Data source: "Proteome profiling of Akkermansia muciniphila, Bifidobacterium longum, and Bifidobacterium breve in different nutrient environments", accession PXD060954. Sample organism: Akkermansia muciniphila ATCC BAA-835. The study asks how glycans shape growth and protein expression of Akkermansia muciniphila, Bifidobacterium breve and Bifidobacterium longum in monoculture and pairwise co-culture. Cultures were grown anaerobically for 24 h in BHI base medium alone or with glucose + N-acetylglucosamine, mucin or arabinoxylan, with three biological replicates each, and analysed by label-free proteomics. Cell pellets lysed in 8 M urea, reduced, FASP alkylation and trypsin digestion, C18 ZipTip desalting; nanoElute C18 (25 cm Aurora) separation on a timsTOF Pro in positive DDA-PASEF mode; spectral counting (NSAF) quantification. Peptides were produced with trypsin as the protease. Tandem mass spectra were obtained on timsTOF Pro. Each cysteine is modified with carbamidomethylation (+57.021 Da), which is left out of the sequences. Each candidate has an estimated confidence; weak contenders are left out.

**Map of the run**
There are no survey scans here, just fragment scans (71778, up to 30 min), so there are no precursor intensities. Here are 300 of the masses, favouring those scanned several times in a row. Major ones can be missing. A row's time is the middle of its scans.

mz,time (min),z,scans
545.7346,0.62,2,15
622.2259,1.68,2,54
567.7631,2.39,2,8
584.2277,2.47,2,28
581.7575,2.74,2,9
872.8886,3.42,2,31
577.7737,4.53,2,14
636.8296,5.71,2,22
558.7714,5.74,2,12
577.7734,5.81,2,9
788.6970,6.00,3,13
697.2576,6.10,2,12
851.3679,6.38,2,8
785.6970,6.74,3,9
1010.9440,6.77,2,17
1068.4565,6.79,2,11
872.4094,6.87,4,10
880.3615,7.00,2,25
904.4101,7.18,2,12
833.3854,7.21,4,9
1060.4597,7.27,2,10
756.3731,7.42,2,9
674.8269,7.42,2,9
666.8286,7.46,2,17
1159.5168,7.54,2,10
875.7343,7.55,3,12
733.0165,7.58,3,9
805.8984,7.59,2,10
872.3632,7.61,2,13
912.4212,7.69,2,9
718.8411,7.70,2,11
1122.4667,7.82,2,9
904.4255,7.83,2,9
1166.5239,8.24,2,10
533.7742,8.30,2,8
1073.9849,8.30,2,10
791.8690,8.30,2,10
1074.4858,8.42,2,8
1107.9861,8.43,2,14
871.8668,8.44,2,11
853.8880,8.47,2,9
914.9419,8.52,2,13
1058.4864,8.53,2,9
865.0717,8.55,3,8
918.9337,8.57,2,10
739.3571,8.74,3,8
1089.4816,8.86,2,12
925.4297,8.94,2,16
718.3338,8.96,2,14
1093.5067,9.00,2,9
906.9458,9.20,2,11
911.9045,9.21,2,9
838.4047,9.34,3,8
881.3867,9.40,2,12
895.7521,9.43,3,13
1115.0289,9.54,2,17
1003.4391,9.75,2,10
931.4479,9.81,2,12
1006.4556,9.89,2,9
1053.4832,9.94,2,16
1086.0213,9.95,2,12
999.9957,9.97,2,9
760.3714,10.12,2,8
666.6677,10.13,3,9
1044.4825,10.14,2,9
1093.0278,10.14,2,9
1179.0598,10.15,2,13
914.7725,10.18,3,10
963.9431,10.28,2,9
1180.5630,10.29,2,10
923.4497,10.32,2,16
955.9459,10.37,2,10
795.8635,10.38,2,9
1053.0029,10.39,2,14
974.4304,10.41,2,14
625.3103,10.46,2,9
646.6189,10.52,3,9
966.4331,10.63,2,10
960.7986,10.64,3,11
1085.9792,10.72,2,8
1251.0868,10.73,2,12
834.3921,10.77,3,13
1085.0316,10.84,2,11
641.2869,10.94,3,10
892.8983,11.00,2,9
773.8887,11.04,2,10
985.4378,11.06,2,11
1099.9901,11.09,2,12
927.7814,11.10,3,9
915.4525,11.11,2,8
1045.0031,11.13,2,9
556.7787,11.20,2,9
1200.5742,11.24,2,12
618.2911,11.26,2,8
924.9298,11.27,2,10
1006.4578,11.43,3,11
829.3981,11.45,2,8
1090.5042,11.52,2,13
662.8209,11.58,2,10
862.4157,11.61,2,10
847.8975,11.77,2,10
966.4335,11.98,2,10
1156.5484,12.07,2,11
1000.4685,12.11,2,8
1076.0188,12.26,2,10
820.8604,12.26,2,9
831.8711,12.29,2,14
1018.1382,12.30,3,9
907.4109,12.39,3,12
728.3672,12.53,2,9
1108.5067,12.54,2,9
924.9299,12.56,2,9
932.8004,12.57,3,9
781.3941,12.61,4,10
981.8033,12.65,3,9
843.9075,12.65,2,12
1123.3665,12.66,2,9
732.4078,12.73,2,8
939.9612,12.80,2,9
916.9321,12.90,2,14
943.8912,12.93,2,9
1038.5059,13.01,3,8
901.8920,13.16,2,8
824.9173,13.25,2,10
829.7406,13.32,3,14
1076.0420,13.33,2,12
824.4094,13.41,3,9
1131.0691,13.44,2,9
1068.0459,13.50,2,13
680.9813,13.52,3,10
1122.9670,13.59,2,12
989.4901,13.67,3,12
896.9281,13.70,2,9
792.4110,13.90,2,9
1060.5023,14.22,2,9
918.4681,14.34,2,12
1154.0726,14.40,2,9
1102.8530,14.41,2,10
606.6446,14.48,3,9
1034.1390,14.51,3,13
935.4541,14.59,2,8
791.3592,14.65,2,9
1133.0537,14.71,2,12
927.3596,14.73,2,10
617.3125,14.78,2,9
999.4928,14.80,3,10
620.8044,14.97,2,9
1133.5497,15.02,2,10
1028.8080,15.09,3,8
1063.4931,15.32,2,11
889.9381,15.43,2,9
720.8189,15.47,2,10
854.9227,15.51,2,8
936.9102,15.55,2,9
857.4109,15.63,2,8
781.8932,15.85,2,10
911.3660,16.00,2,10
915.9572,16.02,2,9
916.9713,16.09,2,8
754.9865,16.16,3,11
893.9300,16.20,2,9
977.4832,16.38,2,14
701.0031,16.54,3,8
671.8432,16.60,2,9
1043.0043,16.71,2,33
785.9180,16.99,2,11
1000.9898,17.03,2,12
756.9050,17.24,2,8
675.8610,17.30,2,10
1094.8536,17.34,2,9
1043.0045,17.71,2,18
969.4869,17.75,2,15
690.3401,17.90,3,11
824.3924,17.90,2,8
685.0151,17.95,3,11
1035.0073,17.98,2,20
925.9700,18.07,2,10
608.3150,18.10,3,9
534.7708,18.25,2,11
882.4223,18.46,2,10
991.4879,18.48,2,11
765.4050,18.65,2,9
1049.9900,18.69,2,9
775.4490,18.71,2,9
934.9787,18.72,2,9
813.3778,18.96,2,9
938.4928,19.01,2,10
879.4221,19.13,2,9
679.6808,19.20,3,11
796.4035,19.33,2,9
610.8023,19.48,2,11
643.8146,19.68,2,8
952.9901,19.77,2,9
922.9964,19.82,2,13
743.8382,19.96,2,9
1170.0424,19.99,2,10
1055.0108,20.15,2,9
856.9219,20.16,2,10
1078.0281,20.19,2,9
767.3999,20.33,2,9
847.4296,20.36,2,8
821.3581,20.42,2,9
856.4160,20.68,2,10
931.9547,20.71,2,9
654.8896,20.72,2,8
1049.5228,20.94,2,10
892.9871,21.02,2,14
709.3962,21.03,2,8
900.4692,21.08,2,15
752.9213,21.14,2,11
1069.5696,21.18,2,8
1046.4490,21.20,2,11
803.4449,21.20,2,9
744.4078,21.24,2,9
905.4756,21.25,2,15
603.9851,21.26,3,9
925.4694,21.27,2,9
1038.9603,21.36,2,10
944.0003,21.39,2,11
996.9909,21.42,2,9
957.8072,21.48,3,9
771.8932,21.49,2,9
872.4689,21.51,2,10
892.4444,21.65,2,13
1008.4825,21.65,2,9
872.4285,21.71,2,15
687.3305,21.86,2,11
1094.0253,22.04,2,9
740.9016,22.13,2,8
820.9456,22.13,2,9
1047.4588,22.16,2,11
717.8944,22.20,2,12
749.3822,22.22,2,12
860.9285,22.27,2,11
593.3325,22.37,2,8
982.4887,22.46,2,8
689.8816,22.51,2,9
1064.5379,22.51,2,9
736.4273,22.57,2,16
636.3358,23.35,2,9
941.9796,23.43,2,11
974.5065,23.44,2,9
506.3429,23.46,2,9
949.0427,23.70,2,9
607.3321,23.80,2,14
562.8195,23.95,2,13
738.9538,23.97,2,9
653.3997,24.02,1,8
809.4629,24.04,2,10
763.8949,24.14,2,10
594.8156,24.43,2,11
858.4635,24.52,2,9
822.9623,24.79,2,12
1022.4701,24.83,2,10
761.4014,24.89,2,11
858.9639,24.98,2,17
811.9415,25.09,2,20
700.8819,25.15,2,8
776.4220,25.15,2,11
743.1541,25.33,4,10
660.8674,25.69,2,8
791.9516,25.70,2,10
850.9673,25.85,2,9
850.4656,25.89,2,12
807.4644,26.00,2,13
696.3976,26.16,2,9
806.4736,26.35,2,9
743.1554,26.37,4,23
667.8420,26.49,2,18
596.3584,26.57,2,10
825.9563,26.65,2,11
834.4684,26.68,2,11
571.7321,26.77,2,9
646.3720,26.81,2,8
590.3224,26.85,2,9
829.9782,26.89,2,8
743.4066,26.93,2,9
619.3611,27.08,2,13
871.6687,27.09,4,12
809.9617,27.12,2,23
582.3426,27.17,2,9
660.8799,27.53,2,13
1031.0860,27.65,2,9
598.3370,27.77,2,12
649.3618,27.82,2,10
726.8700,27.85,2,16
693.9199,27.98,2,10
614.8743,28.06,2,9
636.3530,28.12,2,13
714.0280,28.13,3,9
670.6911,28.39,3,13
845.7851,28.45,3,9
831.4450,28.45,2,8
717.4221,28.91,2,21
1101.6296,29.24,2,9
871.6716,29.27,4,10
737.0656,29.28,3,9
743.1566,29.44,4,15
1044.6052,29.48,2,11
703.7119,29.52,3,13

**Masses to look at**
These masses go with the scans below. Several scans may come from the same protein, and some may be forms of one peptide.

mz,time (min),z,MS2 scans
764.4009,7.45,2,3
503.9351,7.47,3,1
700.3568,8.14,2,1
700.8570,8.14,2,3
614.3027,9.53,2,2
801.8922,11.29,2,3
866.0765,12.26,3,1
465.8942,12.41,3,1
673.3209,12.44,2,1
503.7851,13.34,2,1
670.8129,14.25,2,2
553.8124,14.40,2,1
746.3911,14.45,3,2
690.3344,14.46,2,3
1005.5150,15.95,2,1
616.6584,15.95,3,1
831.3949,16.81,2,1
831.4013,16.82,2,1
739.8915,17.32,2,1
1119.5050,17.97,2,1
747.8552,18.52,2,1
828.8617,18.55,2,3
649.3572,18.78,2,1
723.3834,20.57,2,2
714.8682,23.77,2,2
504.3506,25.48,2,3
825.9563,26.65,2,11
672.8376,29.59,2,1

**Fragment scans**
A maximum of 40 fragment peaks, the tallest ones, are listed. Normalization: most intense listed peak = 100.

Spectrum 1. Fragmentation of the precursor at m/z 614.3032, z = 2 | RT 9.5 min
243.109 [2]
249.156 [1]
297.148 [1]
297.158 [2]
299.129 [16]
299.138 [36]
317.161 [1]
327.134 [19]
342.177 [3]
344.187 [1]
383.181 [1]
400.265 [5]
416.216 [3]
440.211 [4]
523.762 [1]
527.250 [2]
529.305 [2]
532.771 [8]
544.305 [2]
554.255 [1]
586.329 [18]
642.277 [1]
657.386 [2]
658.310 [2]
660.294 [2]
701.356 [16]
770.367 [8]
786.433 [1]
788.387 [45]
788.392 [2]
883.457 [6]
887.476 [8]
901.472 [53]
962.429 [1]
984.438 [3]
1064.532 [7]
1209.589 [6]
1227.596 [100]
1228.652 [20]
Leading candidate: YYLSDGERPK 99%
Peak identities:
y(3): 400.265
y(4): 529.305
y(5): 586.329
y(6): 701.356
y(7): 788.392
y(8): 901.472
y(9): 1064.532
y(9)²⁺: 532.771
b(2): 327.134
b(3): 440.211
b(4): 527.250
b(5): 642.277
b(8): 984.438
y(6)-H2O²⁺: 342.177
y(8)-H2O: 883.457
y(9)-H2O²⁺: 523.762
a(2): 299.138
precursor: 1227.596

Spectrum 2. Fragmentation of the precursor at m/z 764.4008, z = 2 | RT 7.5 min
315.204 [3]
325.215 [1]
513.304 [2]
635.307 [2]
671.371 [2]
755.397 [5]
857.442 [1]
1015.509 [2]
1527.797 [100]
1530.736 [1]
Leading candidate: KLQETEQGTPTPAK 60%
Peak identities:
y(3): 315.204
y(5): 513.304
y(7): 671.371
b(7): 857.442
b(9): 1015.509
y(12)-NH3²⁺: 635.307
precursor-H2O²⁺: 755.397
precursor: 1527.797

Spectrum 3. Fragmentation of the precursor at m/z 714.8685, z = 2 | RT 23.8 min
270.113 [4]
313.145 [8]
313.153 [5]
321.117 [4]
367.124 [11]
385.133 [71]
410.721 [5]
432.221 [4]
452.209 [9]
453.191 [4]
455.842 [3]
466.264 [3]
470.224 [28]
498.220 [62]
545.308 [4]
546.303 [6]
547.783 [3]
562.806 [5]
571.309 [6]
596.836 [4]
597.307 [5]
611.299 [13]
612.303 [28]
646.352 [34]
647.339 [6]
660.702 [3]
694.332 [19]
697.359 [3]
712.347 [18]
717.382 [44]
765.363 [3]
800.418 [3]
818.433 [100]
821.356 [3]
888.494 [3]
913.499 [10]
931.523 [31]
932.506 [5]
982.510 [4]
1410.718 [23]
Leading candidate: [-17.0265]-QGTDLLTATLDAAR 99%
Peak identities:
y(4): 432.221
y(5): 545.308
y(6): 646.352
y(7): 717.382
y(8): 818.433
y(9): 931.523
y(9)²⁺: 466.264
b(3): 270.113
b(4): 385.133
b(5): 498.220
b(6): 611.299
b(7): 712.347
y(8)-H2O: 800.418
y(9)-H2O: 913.499
y(11)-H2O²⁺: 571.309
b(4)-H2O: 367.124
b(7)-H2O: 694.332
b(8)-H2O: 765.363
a(5): 470.224

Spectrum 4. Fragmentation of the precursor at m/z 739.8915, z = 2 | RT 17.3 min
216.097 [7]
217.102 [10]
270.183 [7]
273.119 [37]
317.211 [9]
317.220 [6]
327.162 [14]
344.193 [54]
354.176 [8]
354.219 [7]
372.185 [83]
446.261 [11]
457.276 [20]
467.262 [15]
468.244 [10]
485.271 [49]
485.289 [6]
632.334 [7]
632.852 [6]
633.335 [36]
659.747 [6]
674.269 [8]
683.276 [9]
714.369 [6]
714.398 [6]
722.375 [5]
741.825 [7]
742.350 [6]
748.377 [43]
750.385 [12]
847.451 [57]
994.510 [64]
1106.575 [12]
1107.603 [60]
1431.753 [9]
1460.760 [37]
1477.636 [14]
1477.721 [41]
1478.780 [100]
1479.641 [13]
Leading candidate: SQGVIFVNSTEGLK 99%
Peak identities:
y(3): 317.220
y(4): 446.261
y(7): 748.377
y(8): 847.451
y(9): 994.510
y(10): 1107.603
b(2): 216.097
b(3): 273.119
b(4): 372.185
b(5): 485.271
b(6): 632.334
b(4)-H2O: 354.176
b(5)-H2O: 467.262
b(5)-NH3: 468.244
b(7)-NH3: 714.369
a(4): 344.193
a(5): 457.276
precursor: 1478.780
int GVI: 270.183

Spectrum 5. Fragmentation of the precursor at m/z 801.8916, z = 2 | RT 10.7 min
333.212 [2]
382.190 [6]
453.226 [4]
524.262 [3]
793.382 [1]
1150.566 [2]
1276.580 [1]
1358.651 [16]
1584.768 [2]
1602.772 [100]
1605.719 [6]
Leading candidate: MIHAADDTTSNIVSK 90%
Peak identities:
y(3): 333.212
y(11): 1150.566
y(13): 1358.651
b(3): 382.190
b(4): 453.226
b(5): 524.262
precursor-NH3²⁺: 793.382
precursor: 1602.772

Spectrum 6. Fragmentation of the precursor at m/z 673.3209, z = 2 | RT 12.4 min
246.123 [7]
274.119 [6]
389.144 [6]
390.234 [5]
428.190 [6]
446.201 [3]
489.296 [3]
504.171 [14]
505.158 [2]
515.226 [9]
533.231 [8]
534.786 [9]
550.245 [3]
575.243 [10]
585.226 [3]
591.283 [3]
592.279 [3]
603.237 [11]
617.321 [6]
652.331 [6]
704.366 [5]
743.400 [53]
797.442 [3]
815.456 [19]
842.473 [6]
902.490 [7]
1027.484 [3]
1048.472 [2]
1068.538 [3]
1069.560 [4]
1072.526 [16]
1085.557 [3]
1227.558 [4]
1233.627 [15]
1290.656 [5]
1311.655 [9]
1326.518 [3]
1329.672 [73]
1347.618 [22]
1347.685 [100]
Leading candidate: SWDDVPEDVKR 90%
Peak identities:
y(6): 743.400
y(7): 842.473
y(9): 1072.526
b(2): 274.119
b(3): 389.144
b(4): 504.171
b(5): 603.237
b(5)-H2O: 585.226
a(2): 246.123
a(5): 575.243

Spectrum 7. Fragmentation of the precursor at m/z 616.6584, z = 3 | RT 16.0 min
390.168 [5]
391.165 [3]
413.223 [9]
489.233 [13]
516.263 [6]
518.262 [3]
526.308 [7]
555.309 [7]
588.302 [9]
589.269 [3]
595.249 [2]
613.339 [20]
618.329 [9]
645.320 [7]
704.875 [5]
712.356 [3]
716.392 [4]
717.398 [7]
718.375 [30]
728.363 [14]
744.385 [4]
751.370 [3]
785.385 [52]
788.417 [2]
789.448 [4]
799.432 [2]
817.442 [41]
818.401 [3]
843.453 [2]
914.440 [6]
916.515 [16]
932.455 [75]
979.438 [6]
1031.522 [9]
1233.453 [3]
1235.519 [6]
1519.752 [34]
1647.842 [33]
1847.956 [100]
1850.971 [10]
Leading candidate: TVKPEYVVFGDSITHR 99%
Peak identities:
y(3): 413.223
y(4): 526.308
y(5): 613.339
y(6): 728.363
y(7): 785.385
y(8): 932.455
y(9): 1031.522
y(9)²⁺: 516.263
y(13): 1519.752
y(14): 1647.842
b(5): 555.309
b(6): 718.375
b(7): 817.442
b(8): 916.515
y(8)-H2O: 914.440
y(13)-H2O²⁺: 751.370
b(7)-H2O: 799.432
a(7): 789.448
precursor: 1847.956
int PEY: 390.168
int PEYV: 489.233
int KPEY: 518.262
int PEYVV: 588.302

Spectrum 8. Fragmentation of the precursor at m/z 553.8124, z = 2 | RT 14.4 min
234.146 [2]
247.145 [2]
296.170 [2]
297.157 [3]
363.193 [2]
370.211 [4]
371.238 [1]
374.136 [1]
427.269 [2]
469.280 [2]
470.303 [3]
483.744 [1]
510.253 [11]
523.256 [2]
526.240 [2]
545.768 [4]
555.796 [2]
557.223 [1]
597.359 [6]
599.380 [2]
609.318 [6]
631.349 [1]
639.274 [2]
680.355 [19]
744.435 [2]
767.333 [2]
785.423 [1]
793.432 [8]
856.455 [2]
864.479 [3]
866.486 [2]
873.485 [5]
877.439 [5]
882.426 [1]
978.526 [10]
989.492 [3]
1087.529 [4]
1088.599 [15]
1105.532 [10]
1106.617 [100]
Leading candidate: KNALAVFESK 99%
Peak identities:
y(2): 234.146
y(3): 363.193
y(4): 510.253
y(5): 609.318
y(6): 680.355
y(7): 793.432
y(8): 864.479
y(9): 978.526
b(4): 427.269
b(7): 744.435
b(8): 873.485
b(3)-H2O: 296.170
b(3)-NH3: 297.157
b(8)-NH3: 856.455
precursor: 1106.617

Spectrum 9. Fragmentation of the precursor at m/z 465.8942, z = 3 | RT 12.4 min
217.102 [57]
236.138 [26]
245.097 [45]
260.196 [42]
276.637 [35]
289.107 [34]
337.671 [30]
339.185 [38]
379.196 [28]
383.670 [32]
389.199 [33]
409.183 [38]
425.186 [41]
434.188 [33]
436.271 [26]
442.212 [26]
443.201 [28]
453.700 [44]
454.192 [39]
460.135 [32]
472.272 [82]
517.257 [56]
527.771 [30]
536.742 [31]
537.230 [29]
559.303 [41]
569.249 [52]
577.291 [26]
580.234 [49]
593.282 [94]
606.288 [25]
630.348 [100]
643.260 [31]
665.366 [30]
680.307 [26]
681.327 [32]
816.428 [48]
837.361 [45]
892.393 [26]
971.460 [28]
Leading candidate: PM[+15.9949]PTHWASPDIK 95%
Peak identities:
y(2): 260.196
y(4): 472.272
y(5): 559.303
y(6): 630.348
y(7): 816.428
y(9)²⁺: 527.771
b(2): 245.097
b(4): 443.201
b(6)²⁺: 383.670
b(7): 837.361
b(4)-CH4SO: 379.196
b(4)-H2O: 425.186
b(8)-H2O²⁺: 453.700
a(2): 217.102
int WASP: 442.212
int PTHWA: 593.282

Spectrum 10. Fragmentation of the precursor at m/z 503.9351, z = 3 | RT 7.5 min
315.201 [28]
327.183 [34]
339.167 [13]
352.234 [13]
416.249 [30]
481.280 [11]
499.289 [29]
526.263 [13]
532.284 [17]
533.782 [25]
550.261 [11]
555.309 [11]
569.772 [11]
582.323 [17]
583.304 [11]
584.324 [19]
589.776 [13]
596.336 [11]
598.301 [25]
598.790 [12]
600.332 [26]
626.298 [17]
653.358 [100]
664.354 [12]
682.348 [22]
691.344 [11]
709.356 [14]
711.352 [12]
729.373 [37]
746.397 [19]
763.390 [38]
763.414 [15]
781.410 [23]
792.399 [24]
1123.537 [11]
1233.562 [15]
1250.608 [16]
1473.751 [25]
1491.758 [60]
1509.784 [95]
Leading candidate: KLQETEQGT[-18.0106]PTPAK 80% or KLQETEQGTPT[-18.0106]PAK 5%
Peak identities (top candidate):
y(3): 315.201
y(4): 416.249
y(6): 596.336
y(7): 653.358
y(7)²⁺: 327.183
y(8): 781.410
y(13)²⁺: 691.344
b(4): 499.289
b(5): 600.332
b(6): 729.373
b(11)²⁺: 598.301
b(13)²⁺: 682.348
y(8)-H2O: 763.414
y(11)-NH3: 1123.537
y(12)-H2O: 1250.608
y(12)-NH3²⁺: 626.298
b(3)-H2O: 352.234
b(4)-H2O: 481.280
b(5)-H2O: 582.323
b(5)-NH3: 583.304
b(6)-H2O: 711.352
b(11)-NH3²⁺: 589.776
precursor: 1509.784
int GT[-18.0106]PT: 339.167

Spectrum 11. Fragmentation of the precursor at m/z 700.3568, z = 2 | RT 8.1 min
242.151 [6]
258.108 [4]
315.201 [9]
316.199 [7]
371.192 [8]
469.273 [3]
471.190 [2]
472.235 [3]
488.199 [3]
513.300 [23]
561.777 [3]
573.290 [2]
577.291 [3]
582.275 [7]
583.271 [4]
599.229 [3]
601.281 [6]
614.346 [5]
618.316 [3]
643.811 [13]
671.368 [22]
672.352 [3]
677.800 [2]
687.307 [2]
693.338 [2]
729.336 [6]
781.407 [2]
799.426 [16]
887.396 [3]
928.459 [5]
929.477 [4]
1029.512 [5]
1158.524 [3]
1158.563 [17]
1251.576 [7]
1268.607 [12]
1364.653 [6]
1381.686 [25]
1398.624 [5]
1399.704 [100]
Leading candidate: LQETEQGTPTPAK 99%
Peak identities:
y(3): 315.201
y(5): 513.300
y(6): 614.346
y(7): 671.368
y(8): 799.426
y(9): 928.459
y(10): 1029.512
y(11): 1158.563
y(12)²⁺: 643.811
b(2): 242.151
b(3): 371.192
b(4): 472.235
b(5): 601.281
b(6): 729.336
b(8): 887.396
y(8)-H2O: 781.407
y(12)-H2O: 1268.607
b(5)-H2O: 583.271
precursor: 1399.704
int QE: 258.108
int QETE: 488.199

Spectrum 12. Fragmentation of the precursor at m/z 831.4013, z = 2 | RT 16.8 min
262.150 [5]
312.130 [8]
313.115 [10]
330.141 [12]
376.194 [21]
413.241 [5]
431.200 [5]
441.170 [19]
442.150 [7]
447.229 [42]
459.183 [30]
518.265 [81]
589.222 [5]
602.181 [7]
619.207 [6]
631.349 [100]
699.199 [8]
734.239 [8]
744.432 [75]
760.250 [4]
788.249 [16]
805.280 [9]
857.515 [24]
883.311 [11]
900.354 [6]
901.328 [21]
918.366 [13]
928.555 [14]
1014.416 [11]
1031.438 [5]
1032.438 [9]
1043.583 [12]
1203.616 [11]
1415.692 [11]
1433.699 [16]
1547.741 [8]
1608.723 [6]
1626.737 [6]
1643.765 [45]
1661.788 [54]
Leading candidate: NNTECDALLLAANSR 99%
Peak identities:
y(2): 262.150
y(3): 376.194
y(4): 447.229
y(5): 518.265
y(6): 631.349
y(7): 744.432
y(8): 857.515
y(9): 928.555
y(10): 1043.583
y(11): 1203.616
y(13): 1433.699
y(14): 1547.741
b(3): 330.141
b(4): 459.183
b(5): 619.207
b(6): 734.239
b(7): 805.280
b(8): 918.366
b(9): 1031.438
y(13)-H2O: 1415.692
b(3)-H2O: 312.130
b(3)-NH3: 313.115
b(4)-H2O: 441.170
b(4)-NH3: 442.150
b(5)-NH3: 602.181
b(7)-NH3: 788.249
b(8)-H2O: 900.354
b(8)-NH3: 901.328
b(9)-NH3: 1014.416
precursor: 1661.788
int DALL: 413.241

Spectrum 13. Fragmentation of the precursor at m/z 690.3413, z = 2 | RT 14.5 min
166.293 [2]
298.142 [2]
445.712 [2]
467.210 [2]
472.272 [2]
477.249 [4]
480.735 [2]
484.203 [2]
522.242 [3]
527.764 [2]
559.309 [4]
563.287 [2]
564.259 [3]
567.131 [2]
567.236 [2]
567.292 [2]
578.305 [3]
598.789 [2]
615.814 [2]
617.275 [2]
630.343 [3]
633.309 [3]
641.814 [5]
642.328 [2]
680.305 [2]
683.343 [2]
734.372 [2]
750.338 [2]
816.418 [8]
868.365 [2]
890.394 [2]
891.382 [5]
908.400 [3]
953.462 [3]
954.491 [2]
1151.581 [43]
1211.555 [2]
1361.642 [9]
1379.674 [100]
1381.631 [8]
Compared with scan 9, this peptide measures about 15.99 Da lighter. Shared peaks include that scan's y(4), y(5), y(6), y(7) and y(9)²⁺.
Leading candidate: PMPTHWASPDIK 99%
Peak identities:
y(4): 472.272
y(5): 559.309
y(6): 630.343
y(7): 816.418
y(8)²⁺: 477.249
y(9)²⁺: 527.764
y(10): 1151.581
y(11)²⁺: 641.814
b(5): 564.259
b(6): 750.338
b(8): 908.400
y(10)-H2O²⁺: 567.292
y(11)-NH3²⁺: 633.309
b(8)-H2O: 890.394
precursor: 1379.674
int PTHW: 522.242

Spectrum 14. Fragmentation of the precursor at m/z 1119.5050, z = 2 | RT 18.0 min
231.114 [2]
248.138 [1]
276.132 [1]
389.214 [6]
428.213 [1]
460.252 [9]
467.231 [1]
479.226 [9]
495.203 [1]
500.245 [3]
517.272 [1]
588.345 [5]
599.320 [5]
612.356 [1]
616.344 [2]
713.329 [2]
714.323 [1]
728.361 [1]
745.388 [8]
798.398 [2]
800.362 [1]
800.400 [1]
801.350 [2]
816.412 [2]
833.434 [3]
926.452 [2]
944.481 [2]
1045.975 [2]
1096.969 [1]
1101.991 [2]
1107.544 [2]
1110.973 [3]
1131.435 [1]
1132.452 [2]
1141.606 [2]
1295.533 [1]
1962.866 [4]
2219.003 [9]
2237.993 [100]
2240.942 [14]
Leading candidate: QFLAGVEAQYDSESAYSNMK 99%
Peak identities:
y(4): 479.226
y(6): 713.329
y(7): 800.362
y(18): 1962.866
b(2): 276.132
b(3): 389.214
b(4): 460.252
b(5): 517.272
b(6): 616.344
b(7): 745.388
b(8): 816.412
b(9): 944.481
b(10): 1107.544
b(5)-NH3: 500.245
b(6)-NH3: 599.320
b(7)-NH3: 728.361
a(2): 248.138
a(6): 588.345
precursor-NH3²⁺: 1110.973
precursor: 2237.993
int VEAQ: 428.213

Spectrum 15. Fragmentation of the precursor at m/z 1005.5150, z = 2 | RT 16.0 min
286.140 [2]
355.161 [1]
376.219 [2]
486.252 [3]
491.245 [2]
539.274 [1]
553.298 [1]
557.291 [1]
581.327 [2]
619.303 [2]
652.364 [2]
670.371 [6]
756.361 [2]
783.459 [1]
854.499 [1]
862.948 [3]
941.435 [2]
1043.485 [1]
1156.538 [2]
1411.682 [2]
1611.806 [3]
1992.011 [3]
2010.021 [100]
Leading candidate: GEVISIALANTGQHQDTGAK 99%
Peak identities:
y(4): 376.219
y(5): 491.245
y(6): 619.303
y(7): 756.361
y(9): 941.435
y(11): 1156.538
y(14): 1411.682
y(16): 1611.806
y(17)²⁺: 862.948
b(3): 286.140
b(5): 486.252
b(7): 670.371
b(8): 783.459
b(9): 854.499
b(6)-H2O: 581.327
b(7)-H2O: 652.364
precursor: 2010.021

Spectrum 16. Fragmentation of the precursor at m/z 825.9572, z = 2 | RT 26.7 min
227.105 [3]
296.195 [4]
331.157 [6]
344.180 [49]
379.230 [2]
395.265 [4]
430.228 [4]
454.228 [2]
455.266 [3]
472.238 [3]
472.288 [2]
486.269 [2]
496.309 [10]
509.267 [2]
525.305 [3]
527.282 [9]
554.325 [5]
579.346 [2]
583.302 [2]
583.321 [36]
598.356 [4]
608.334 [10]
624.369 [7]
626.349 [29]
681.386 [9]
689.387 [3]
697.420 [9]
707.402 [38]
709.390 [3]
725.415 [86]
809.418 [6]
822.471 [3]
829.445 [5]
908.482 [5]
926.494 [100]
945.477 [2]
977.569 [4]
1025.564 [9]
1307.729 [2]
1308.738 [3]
Leading candidate: none found

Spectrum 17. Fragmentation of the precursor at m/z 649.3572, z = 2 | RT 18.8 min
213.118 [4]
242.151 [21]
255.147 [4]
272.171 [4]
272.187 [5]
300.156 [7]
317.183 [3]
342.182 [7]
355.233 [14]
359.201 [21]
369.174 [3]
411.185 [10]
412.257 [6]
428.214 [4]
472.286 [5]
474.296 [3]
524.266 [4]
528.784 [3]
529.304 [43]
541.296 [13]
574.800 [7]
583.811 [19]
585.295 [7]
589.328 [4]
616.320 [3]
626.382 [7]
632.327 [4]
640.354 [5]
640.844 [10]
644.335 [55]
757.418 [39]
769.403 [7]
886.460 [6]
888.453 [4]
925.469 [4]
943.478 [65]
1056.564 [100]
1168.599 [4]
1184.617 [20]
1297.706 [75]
Leading candidate: LQLGELDGISPR 99%
Peak identities:
y(2): 272.171
y(3): 359.201
y(4): 472.286
y(5): 529.304
y(6): 644.335
y(7): 757.418
y(8): 886.460
y(9): 943.478
y(10): 1056.564
y(10)²⁺: 528.784
y(11): 1184.617
b(2): 242.151
b(3): 355.233
b(4): 412.257
b(5): 541.296
b(7): 769.403
y(2)-NH3: 255.147
y(3)-NH3: 342.182
y(9)-H2O: 925.469
y(11)-H2O²⁺: 583.811
b(5)-NH3: 524.266
precursor-H2O²⁺: 640.354
precursor-NH3²⁺: 640.844
precursor: 1297.706
int LGE: 300.156
int QLGE: 428.214

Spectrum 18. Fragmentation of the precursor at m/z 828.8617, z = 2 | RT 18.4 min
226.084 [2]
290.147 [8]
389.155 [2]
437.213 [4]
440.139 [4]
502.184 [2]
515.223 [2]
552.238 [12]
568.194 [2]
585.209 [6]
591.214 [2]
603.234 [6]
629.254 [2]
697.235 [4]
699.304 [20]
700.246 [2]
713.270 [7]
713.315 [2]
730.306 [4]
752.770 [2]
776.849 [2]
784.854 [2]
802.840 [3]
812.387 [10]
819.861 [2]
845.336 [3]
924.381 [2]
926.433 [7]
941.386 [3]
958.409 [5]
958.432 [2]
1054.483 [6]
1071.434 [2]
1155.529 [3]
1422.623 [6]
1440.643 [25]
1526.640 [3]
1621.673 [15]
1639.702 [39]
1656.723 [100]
Leading candidate: SENGNTQNLFDFDR 99%
Peak identities:
y(2): 290.147
y(3): 437.213
y(4): 552.238
y(5): 699.304
y(6): 812.387
y(7): 926.433
y(8): 1054.483
y(9): 1155.529
y(12): 1440.643
b(5): 502.184
b(6): 603.234
b(8): 845.336
b(9): 958.432
y(12)-H2O: 1422.623
b(7)-H2O: 713.270
b(9)-NH3: 941.386
precursor-H2O²⁺: 819.861
precursor: 1656.723

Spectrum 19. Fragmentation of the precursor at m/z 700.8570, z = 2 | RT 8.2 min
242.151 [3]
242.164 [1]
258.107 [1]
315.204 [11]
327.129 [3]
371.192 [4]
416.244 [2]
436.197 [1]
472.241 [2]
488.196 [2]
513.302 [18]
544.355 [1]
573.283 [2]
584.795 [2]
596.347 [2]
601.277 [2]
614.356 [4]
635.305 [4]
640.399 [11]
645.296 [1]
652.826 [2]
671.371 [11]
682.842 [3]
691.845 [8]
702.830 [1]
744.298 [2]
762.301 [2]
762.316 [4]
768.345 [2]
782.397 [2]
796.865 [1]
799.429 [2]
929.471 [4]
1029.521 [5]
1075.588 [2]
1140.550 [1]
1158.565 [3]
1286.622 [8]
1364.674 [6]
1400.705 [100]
Leading candidate: LQETEQGTPTPAK as its M+1 isotope 99%
Peak identities:
y(3): 315.204
y(4): 416.244
y(5): 513.302
y(6): 614.356
y(7): 671.371
y(8): 799.429
y(10): 1029.521
y(11): 1158.565
y(12): 1286.622
b(2): 242.151
b(3): 371.192
b(4): 472.241
b(5): 601.277
y(6)-H2O: 596.347
y(8)-NH3: 782.397
y(11)-H2O: 1140.550
y(12)-NH3²⁺: 635.305
b(7)-H2O: 768.345
a(5): 573.283
precursor-NH3²⁺: 691.845
int QETE: 488.196

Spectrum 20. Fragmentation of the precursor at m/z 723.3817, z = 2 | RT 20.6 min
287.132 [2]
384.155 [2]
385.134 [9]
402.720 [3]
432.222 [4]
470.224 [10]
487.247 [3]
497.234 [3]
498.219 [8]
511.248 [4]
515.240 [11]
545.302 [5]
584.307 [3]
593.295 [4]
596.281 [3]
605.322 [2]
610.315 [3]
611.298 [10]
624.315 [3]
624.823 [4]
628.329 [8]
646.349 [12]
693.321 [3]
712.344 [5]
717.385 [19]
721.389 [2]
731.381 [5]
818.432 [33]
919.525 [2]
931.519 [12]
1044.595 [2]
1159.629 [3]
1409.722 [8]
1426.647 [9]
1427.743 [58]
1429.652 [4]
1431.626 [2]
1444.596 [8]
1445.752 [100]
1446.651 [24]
Against scan 3, this peptide measures about 17.03 Da heavier. Shared peaks include that scan's y(4), y(5), y(6), y(7), y(8) and y(9). Moved by the same mass: that scan's b(3) to 287.132, b(5) to 515.240, b(6) to 628.329.
Leading candidate: QGTDLLTATLDAAR 99%
Peak identities:
y(4): 432.222
y(5): 545.302
y(6): 646.349
y(7): 717.385
y(8): 818.432
y(9): 931.519
y(10): 1044.595
y(11): 1159.629
b(3): 287.132
b(5): 515.240
b(6): 628.329
b(4)-H2O: 384.155
b(4)-NH3: 385.134
b(5)-H2O: 497.234
b(5)-NH3: 498.219
b(6)-H2O: 610.315
b(6)-NH3: 611.298
b(7)-NH3: 712.344
a(5): 487.247
precursor: 1445.752

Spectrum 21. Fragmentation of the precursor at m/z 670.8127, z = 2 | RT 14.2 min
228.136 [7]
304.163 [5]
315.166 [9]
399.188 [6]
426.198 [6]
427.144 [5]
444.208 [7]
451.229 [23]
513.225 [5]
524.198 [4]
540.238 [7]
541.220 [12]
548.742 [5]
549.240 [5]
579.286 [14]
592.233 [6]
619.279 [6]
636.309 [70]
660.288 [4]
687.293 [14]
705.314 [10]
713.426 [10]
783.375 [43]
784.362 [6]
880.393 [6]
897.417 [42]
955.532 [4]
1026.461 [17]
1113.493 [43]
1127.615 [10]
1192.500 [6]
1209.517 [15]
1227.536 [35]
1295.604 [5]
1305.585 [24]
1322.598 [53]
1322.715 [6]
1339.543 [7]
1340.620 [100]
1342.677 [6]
Leading candidate: INSENFGQFER 99%
Peak identities:
y(2): 304.163
y(3): 451.229
y(4): 579.286
y(5): 636.309
y(6): 783.375
y(7): 897.417
y(8): 1026.461
y(9): 1113.493
y(10): 1227.536
b(2): 228.136
b(3): 315.166
b(4): 444.208
b(6): 705.314
y(5)-NH3: 619.279
y(7)-NH3: 880.393
y(9)-NH3²⁺: 548.742
y(10)-H2O: 1209.517
b(4)-H2O: 426.198
b(5)-H2O: 540.238
b(5)-NH3: 541.220
precursor: 1340.620
y(9)-NH3²⁺ M+1: 549.240

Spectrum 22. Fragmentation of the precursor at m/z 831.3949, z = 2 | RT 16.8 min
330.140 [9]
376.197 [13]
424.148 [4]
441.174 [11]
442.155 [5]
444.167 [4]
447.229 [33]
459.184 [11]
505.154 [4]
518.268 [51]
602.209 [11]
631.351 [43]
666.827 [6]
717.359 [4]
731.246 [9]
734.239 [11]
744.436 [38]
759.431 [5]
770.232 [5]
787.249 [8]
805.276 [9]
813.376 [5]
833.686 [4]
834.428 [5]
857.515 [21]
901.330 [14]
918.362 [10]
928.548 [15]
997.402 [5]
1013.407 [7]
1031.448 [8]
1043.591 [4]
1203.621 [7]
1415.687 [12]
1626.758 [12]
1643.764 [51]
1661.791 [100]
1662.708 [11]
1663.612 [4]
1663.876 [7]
Same precursor as scan 12 and at about the same time. Shared peaks include scan 12's y(4), y(5), y(6), y(7), y(8), y(9), y(10) and y(11).
Leading candidate: NNTECDALLLAANSR 99%
Peak identities:
y(3): 376.197
y(4): 447.229
y(5): 518.268
y(6): 631.351
y(7): 744.436
y(8): 857.515
y(9): 928.548
y(10): 1043.591
y(11): 1203.621
y(12)²⁺: 666.827
y(13)²⁺: 717.359
b(3): 330.140
b(4): 459.184
b(6): 734.239
b(7): 805.276
b(8): 918.362
b(9): 1031.448
y(13)-H2O: 1415.687
b(4)-H2O: 441.174
b(4)-NH3: 442.155
b(8)-NH3: 901.330
precursor: 1661.791

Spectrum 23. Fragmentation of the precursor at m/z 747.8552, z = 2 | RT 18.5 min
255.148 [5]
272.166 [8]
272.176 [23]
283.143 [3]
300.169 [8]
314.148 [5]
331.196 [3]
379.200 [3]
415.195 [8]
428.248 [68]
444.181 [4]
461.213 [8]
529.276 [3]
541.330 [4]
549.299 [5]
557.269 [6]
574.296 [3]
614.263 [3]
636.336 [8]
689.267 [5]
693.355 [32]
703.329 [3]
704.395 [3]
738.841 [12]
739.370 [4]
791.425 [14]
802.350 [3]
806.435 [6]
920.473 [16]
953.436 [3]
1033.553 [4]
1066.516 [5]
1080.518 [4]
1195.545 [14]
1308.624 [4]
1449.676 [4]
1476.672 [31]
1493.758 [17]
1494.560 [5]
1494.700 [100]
Leading candidate: WIDCNIGSGLTMK 99%
Peak identities:
y(3): 379.200
y(5): 549.299
y(6): 636.336
y(7): 693.355
y(8): 806.435
y(9): 920.473
y(10): 1080.518
y(11): 1195.545
y(12): 1308.624
b(2): 300.169
b(3): 415.195
b(5): 689.267
b(6): 802.350
a(2): 272.176
precursor-H2O²⁺: 738.841
precursor: 1494.700
Another precursor seems to contribute: AAGNFIESYIPPSK/2 at m/z 747.38, with y(3) 331.196, y(4) 428.248, b(5) 461.213, y(5) 541.330, b(6) 574.296, y(6) 704.395, y(7) 791.425, b(9) 953.436, y(9) 1033.553, b(10) 1066.516

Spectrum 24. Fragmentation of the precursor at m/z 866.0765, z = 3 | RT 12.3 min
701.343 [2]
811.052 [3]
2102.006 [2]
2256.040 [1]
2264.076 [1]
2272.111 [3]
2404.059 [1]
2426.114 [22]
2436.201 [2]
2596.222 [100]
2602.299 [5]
Leading candidate: GLAM[+15.9949]EDAEIRWIDCNIGSGLTMK 50% or GLAMEDAEIRWIDCNIGSGLTM[+15.9949]K 10%
Peak identities (top candidate):
y(21): 2426.114
b(12)²⁺: 701.343
precursor: 2596.222

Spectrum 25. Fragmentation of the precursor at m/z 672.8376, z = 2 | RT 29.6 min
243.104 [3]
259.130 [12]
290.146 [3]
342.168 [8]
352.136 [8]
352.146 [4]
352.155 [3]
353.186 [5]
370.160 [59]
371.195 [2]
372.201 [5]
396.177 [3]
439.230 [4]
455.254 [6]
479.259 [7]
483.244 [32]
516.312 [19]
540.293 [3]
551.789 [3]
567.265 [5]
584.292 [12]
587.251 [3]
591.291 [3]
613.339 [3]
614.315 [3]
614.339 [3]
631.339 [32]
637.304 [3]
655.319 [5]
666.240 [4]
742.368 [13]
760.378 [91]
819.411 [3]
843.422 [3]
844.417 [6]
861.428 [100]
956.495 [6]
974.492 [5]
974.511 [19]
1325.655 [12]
Leading candidate: not identified

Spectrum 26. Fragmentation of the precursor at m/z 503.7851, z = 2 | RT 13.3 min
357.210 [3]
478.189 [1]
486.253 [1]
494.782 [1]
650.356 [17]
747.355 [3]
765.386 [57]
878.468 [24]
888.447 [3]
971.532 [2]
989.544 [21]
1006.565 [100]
Leading candidate: KIDFSQIR 90%
Peak identities:
y(5): 650.356
y(6): 765.386
y(7): 878.468
b(3): 357.210
precursor-H2O²⁺: 494.782
precursor: 1006.565

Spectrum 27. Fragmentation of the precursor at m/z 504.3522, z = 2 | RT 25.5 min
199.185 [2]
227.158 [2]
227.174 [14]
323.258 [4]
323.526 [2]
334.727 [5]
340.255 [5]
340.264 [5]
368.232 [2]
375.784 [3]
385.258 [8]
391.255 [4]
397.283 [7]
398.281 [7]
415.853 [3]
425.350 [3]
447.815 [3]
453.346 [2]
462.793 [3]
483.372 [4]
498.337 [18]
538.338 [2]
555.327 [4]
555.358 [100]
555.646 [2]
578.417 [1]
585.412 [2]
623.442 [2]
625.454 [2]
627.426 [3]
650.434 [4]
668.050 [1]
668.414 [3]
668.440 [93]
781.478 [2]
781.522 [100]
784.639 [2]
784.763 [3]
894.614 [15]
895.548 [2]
Leading candidate: ILLLGILPR 99%
Peak identities:
y(3): 385.258
y(4): 498.337
y(5): 555.358
y(6): 668.440
y(6)²⁺: 334.727
y(7): 781.522
y(8): 894.614
y(8)²⁺: 447.815
b(2): 227.174
b(3): 340.255
b(4): 453.346
b(6): 623.442
y(3)-NH3: 368.232
y(5)-NH3: 538.338
a(4): 425.350

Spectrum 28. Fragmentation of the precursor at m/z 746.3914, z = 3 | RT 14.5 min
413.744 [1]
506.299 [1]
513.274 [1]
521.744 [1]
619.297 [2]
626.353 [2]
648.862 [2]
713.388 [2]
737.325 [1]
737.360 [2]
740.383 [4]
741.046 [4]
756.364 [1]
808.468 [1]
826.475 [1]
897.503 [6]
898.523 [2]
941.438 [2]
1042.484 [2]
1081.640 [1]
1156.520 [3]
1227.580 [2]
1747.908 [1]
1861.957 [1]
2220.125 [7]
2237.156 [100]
Compared with scan 15, the neutral mass is about 227.14 Da heavier. Shared peaks include scan 15's y(6), y(7), y(9) and y(11). Shifted by that mass: scan 15's b(3) to 513.274 (b(5) here), b(5) to 713.388 (b(7) here), b(7) to 897.503 (b(9) here), b(9) to 1081.640 (b(11) here).
Leading candidate: ARGEVISIALANTGQHQDTGAK 99%
Peak identities:
y(6): 619.297
y(7): 756.364
y(9): 941.438
y(10): 1042.484
y(10)²⁺: 521.744
y(11): 1156.520
y(12): 1227.580
b(5): 513.274
b(6): 626.353
b(7): 713.388
b(8): 826.475
b(8)²⁺: 413.744
b(9): 897.503
b(11): 1081.640
b(13)²⁺: 648.862
b(18): 1861.957
b(8)-H2O: 808.468
precursor-H2O³⁺: 740.383
precursor: 2237.156

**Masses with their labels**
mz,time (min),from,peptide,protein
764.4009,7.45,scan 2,KLQETEQGTPTPAK (uncertain),"Transporter, hydrophobe/amphiphile efflux-1 (HAE1) family (B2UMB4), if the peptide is right"
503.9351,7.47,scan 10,KLQETEQGT[-18.0106]PTPAK (site uncertain),"Transporter, hydrophobe/amphiphile efflux-1 (HAE1) family (B2UMB4)"
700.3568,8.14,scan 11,LQETEQGTPTPAK,"Transporter, hydrophobe/amphiphile efflux-1 (HAE1) family (B2UMB4)"
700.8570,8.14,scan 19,LQETEQGTPTPAK as its M+1 isotope,"Transporter, hydrophobe/amphiphile efflux-1 (HAE1) family (B2UMB4)"
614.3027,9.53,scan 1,YYLSDGERPK,FeS assembly protein SufB (B2UNV6)
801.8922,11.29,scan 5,MIHAADDTTSNIVSK,FeS assembly protein SufB (B2UNV6)
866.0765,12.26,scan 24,GLAM[+15.9949]EDAEIRWIDCNIGSGLTMK (only a guess),"FeS assembly protein SufB (B2UNV6), if the peptide is right"
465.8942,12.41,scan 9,PM[+15.9949]PTHWASPDIK,FeS assembly protein SufB (B2UNV6)
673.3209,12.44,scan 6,SWDDVPEDVKR,FeS assembly protein SufB (B2UNV6)
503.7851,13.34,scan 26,KIDFSQIR,FeS assembly protein SufB (B2UNV6)
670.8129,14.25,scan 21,INSENFGQFER,FeS assembly protein SufB (B2UNV6)
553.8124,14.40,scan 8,KNALAVFESK,FeS assembly protein SufB (B2UNV6)
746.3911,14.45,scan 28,ARGEVISIALANTGQHQDTGAK,FeS assembly protein SufB (B2UNV6)
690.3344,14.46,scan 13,PMPTHWASPDIK,FeS assembly protein SufB (B2UNV6)
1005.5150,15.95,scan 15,GEVISIALANTGQHQDTGAK,FeS assembly protein SufB (B2UNV6)
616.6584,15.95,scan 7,TVKPEYVVFGDSITHR,Lipolytic protein G-D-S-L family (B2ULH8)
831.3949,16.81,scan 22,NNTECDALLLAANSR,FeS assembly protein SufB (B2UNV6)
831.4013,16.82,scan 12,NNTECDALLLAANSR,FeS assembly protein SufB (B2UNV6)
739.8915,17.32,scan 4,SQGVIFVNSTEGLK,FeS assembly protein SufB (B2UNV6)
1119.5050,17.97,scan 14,QFLAGVEAQYDSESAYSNMK,FeS assembly protein SufB (B2UNV6)
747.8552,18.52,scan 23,WIDCNIGSGLTMK,FeS assembly protein SufB (B2UNV6)
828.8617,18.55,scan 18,SENGNTQNLFDFDR,FeS assembly protein SufB (B2UNV6)
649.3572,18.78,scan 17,LQLGELDGISPR,Lipolytic protein G-D-S-L family (B2ULH8)
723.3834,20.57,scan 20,QGTDLLTATLDAAR,"Transporter, hydrophobe/amphiphile efflux-1 (HAE1) family (B2UMB4)"
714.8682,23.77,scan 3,[-17.0265]-QGTDLLTATLDAAR,"Transporter, hydrophobe/amphiphile efflux-1 (HAE1) family (B2UMB4)"
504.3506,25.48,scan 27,ILLLGILPR,Lipolytic protein G-D-S-L family (B2ULH8)
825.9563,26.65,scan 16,not assigned,-
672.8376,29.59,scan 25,not assigned,-

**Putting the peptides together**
- Scans 1, 4, 5, 6, 8, 9, 12, 13, 14, 15, 18, 21, 22, 23, 26 and 28: 14 peptides of FeS assembly protein SufB (Amuc_0488, B2UNV6). These scans cover residues 8-21, 63-102, 104-114, 127-146, 151-164, 217-227, 299-311, 322-358 and 384-398 of its 478 residues. Scan 24 may belong here too.
- Scans 3, 10, 11, 19 and 20: 3 peptides of Transporter, hydrophobe/amphiphile efflux-1 (HAE1) family (Amuc_0220, B2UMB4). These scans cover residues 954-967 and 1040-1053 of its 1056 residues. Scan 2 may belong here too.
- Scans 7, 17 and 27: 3 peptides of Lipolytic protein G-D-S-L family (Amuc_1544, B2ULH8). These scans cover residues 57-72, 117-128 and 169-177 of its 260 residues.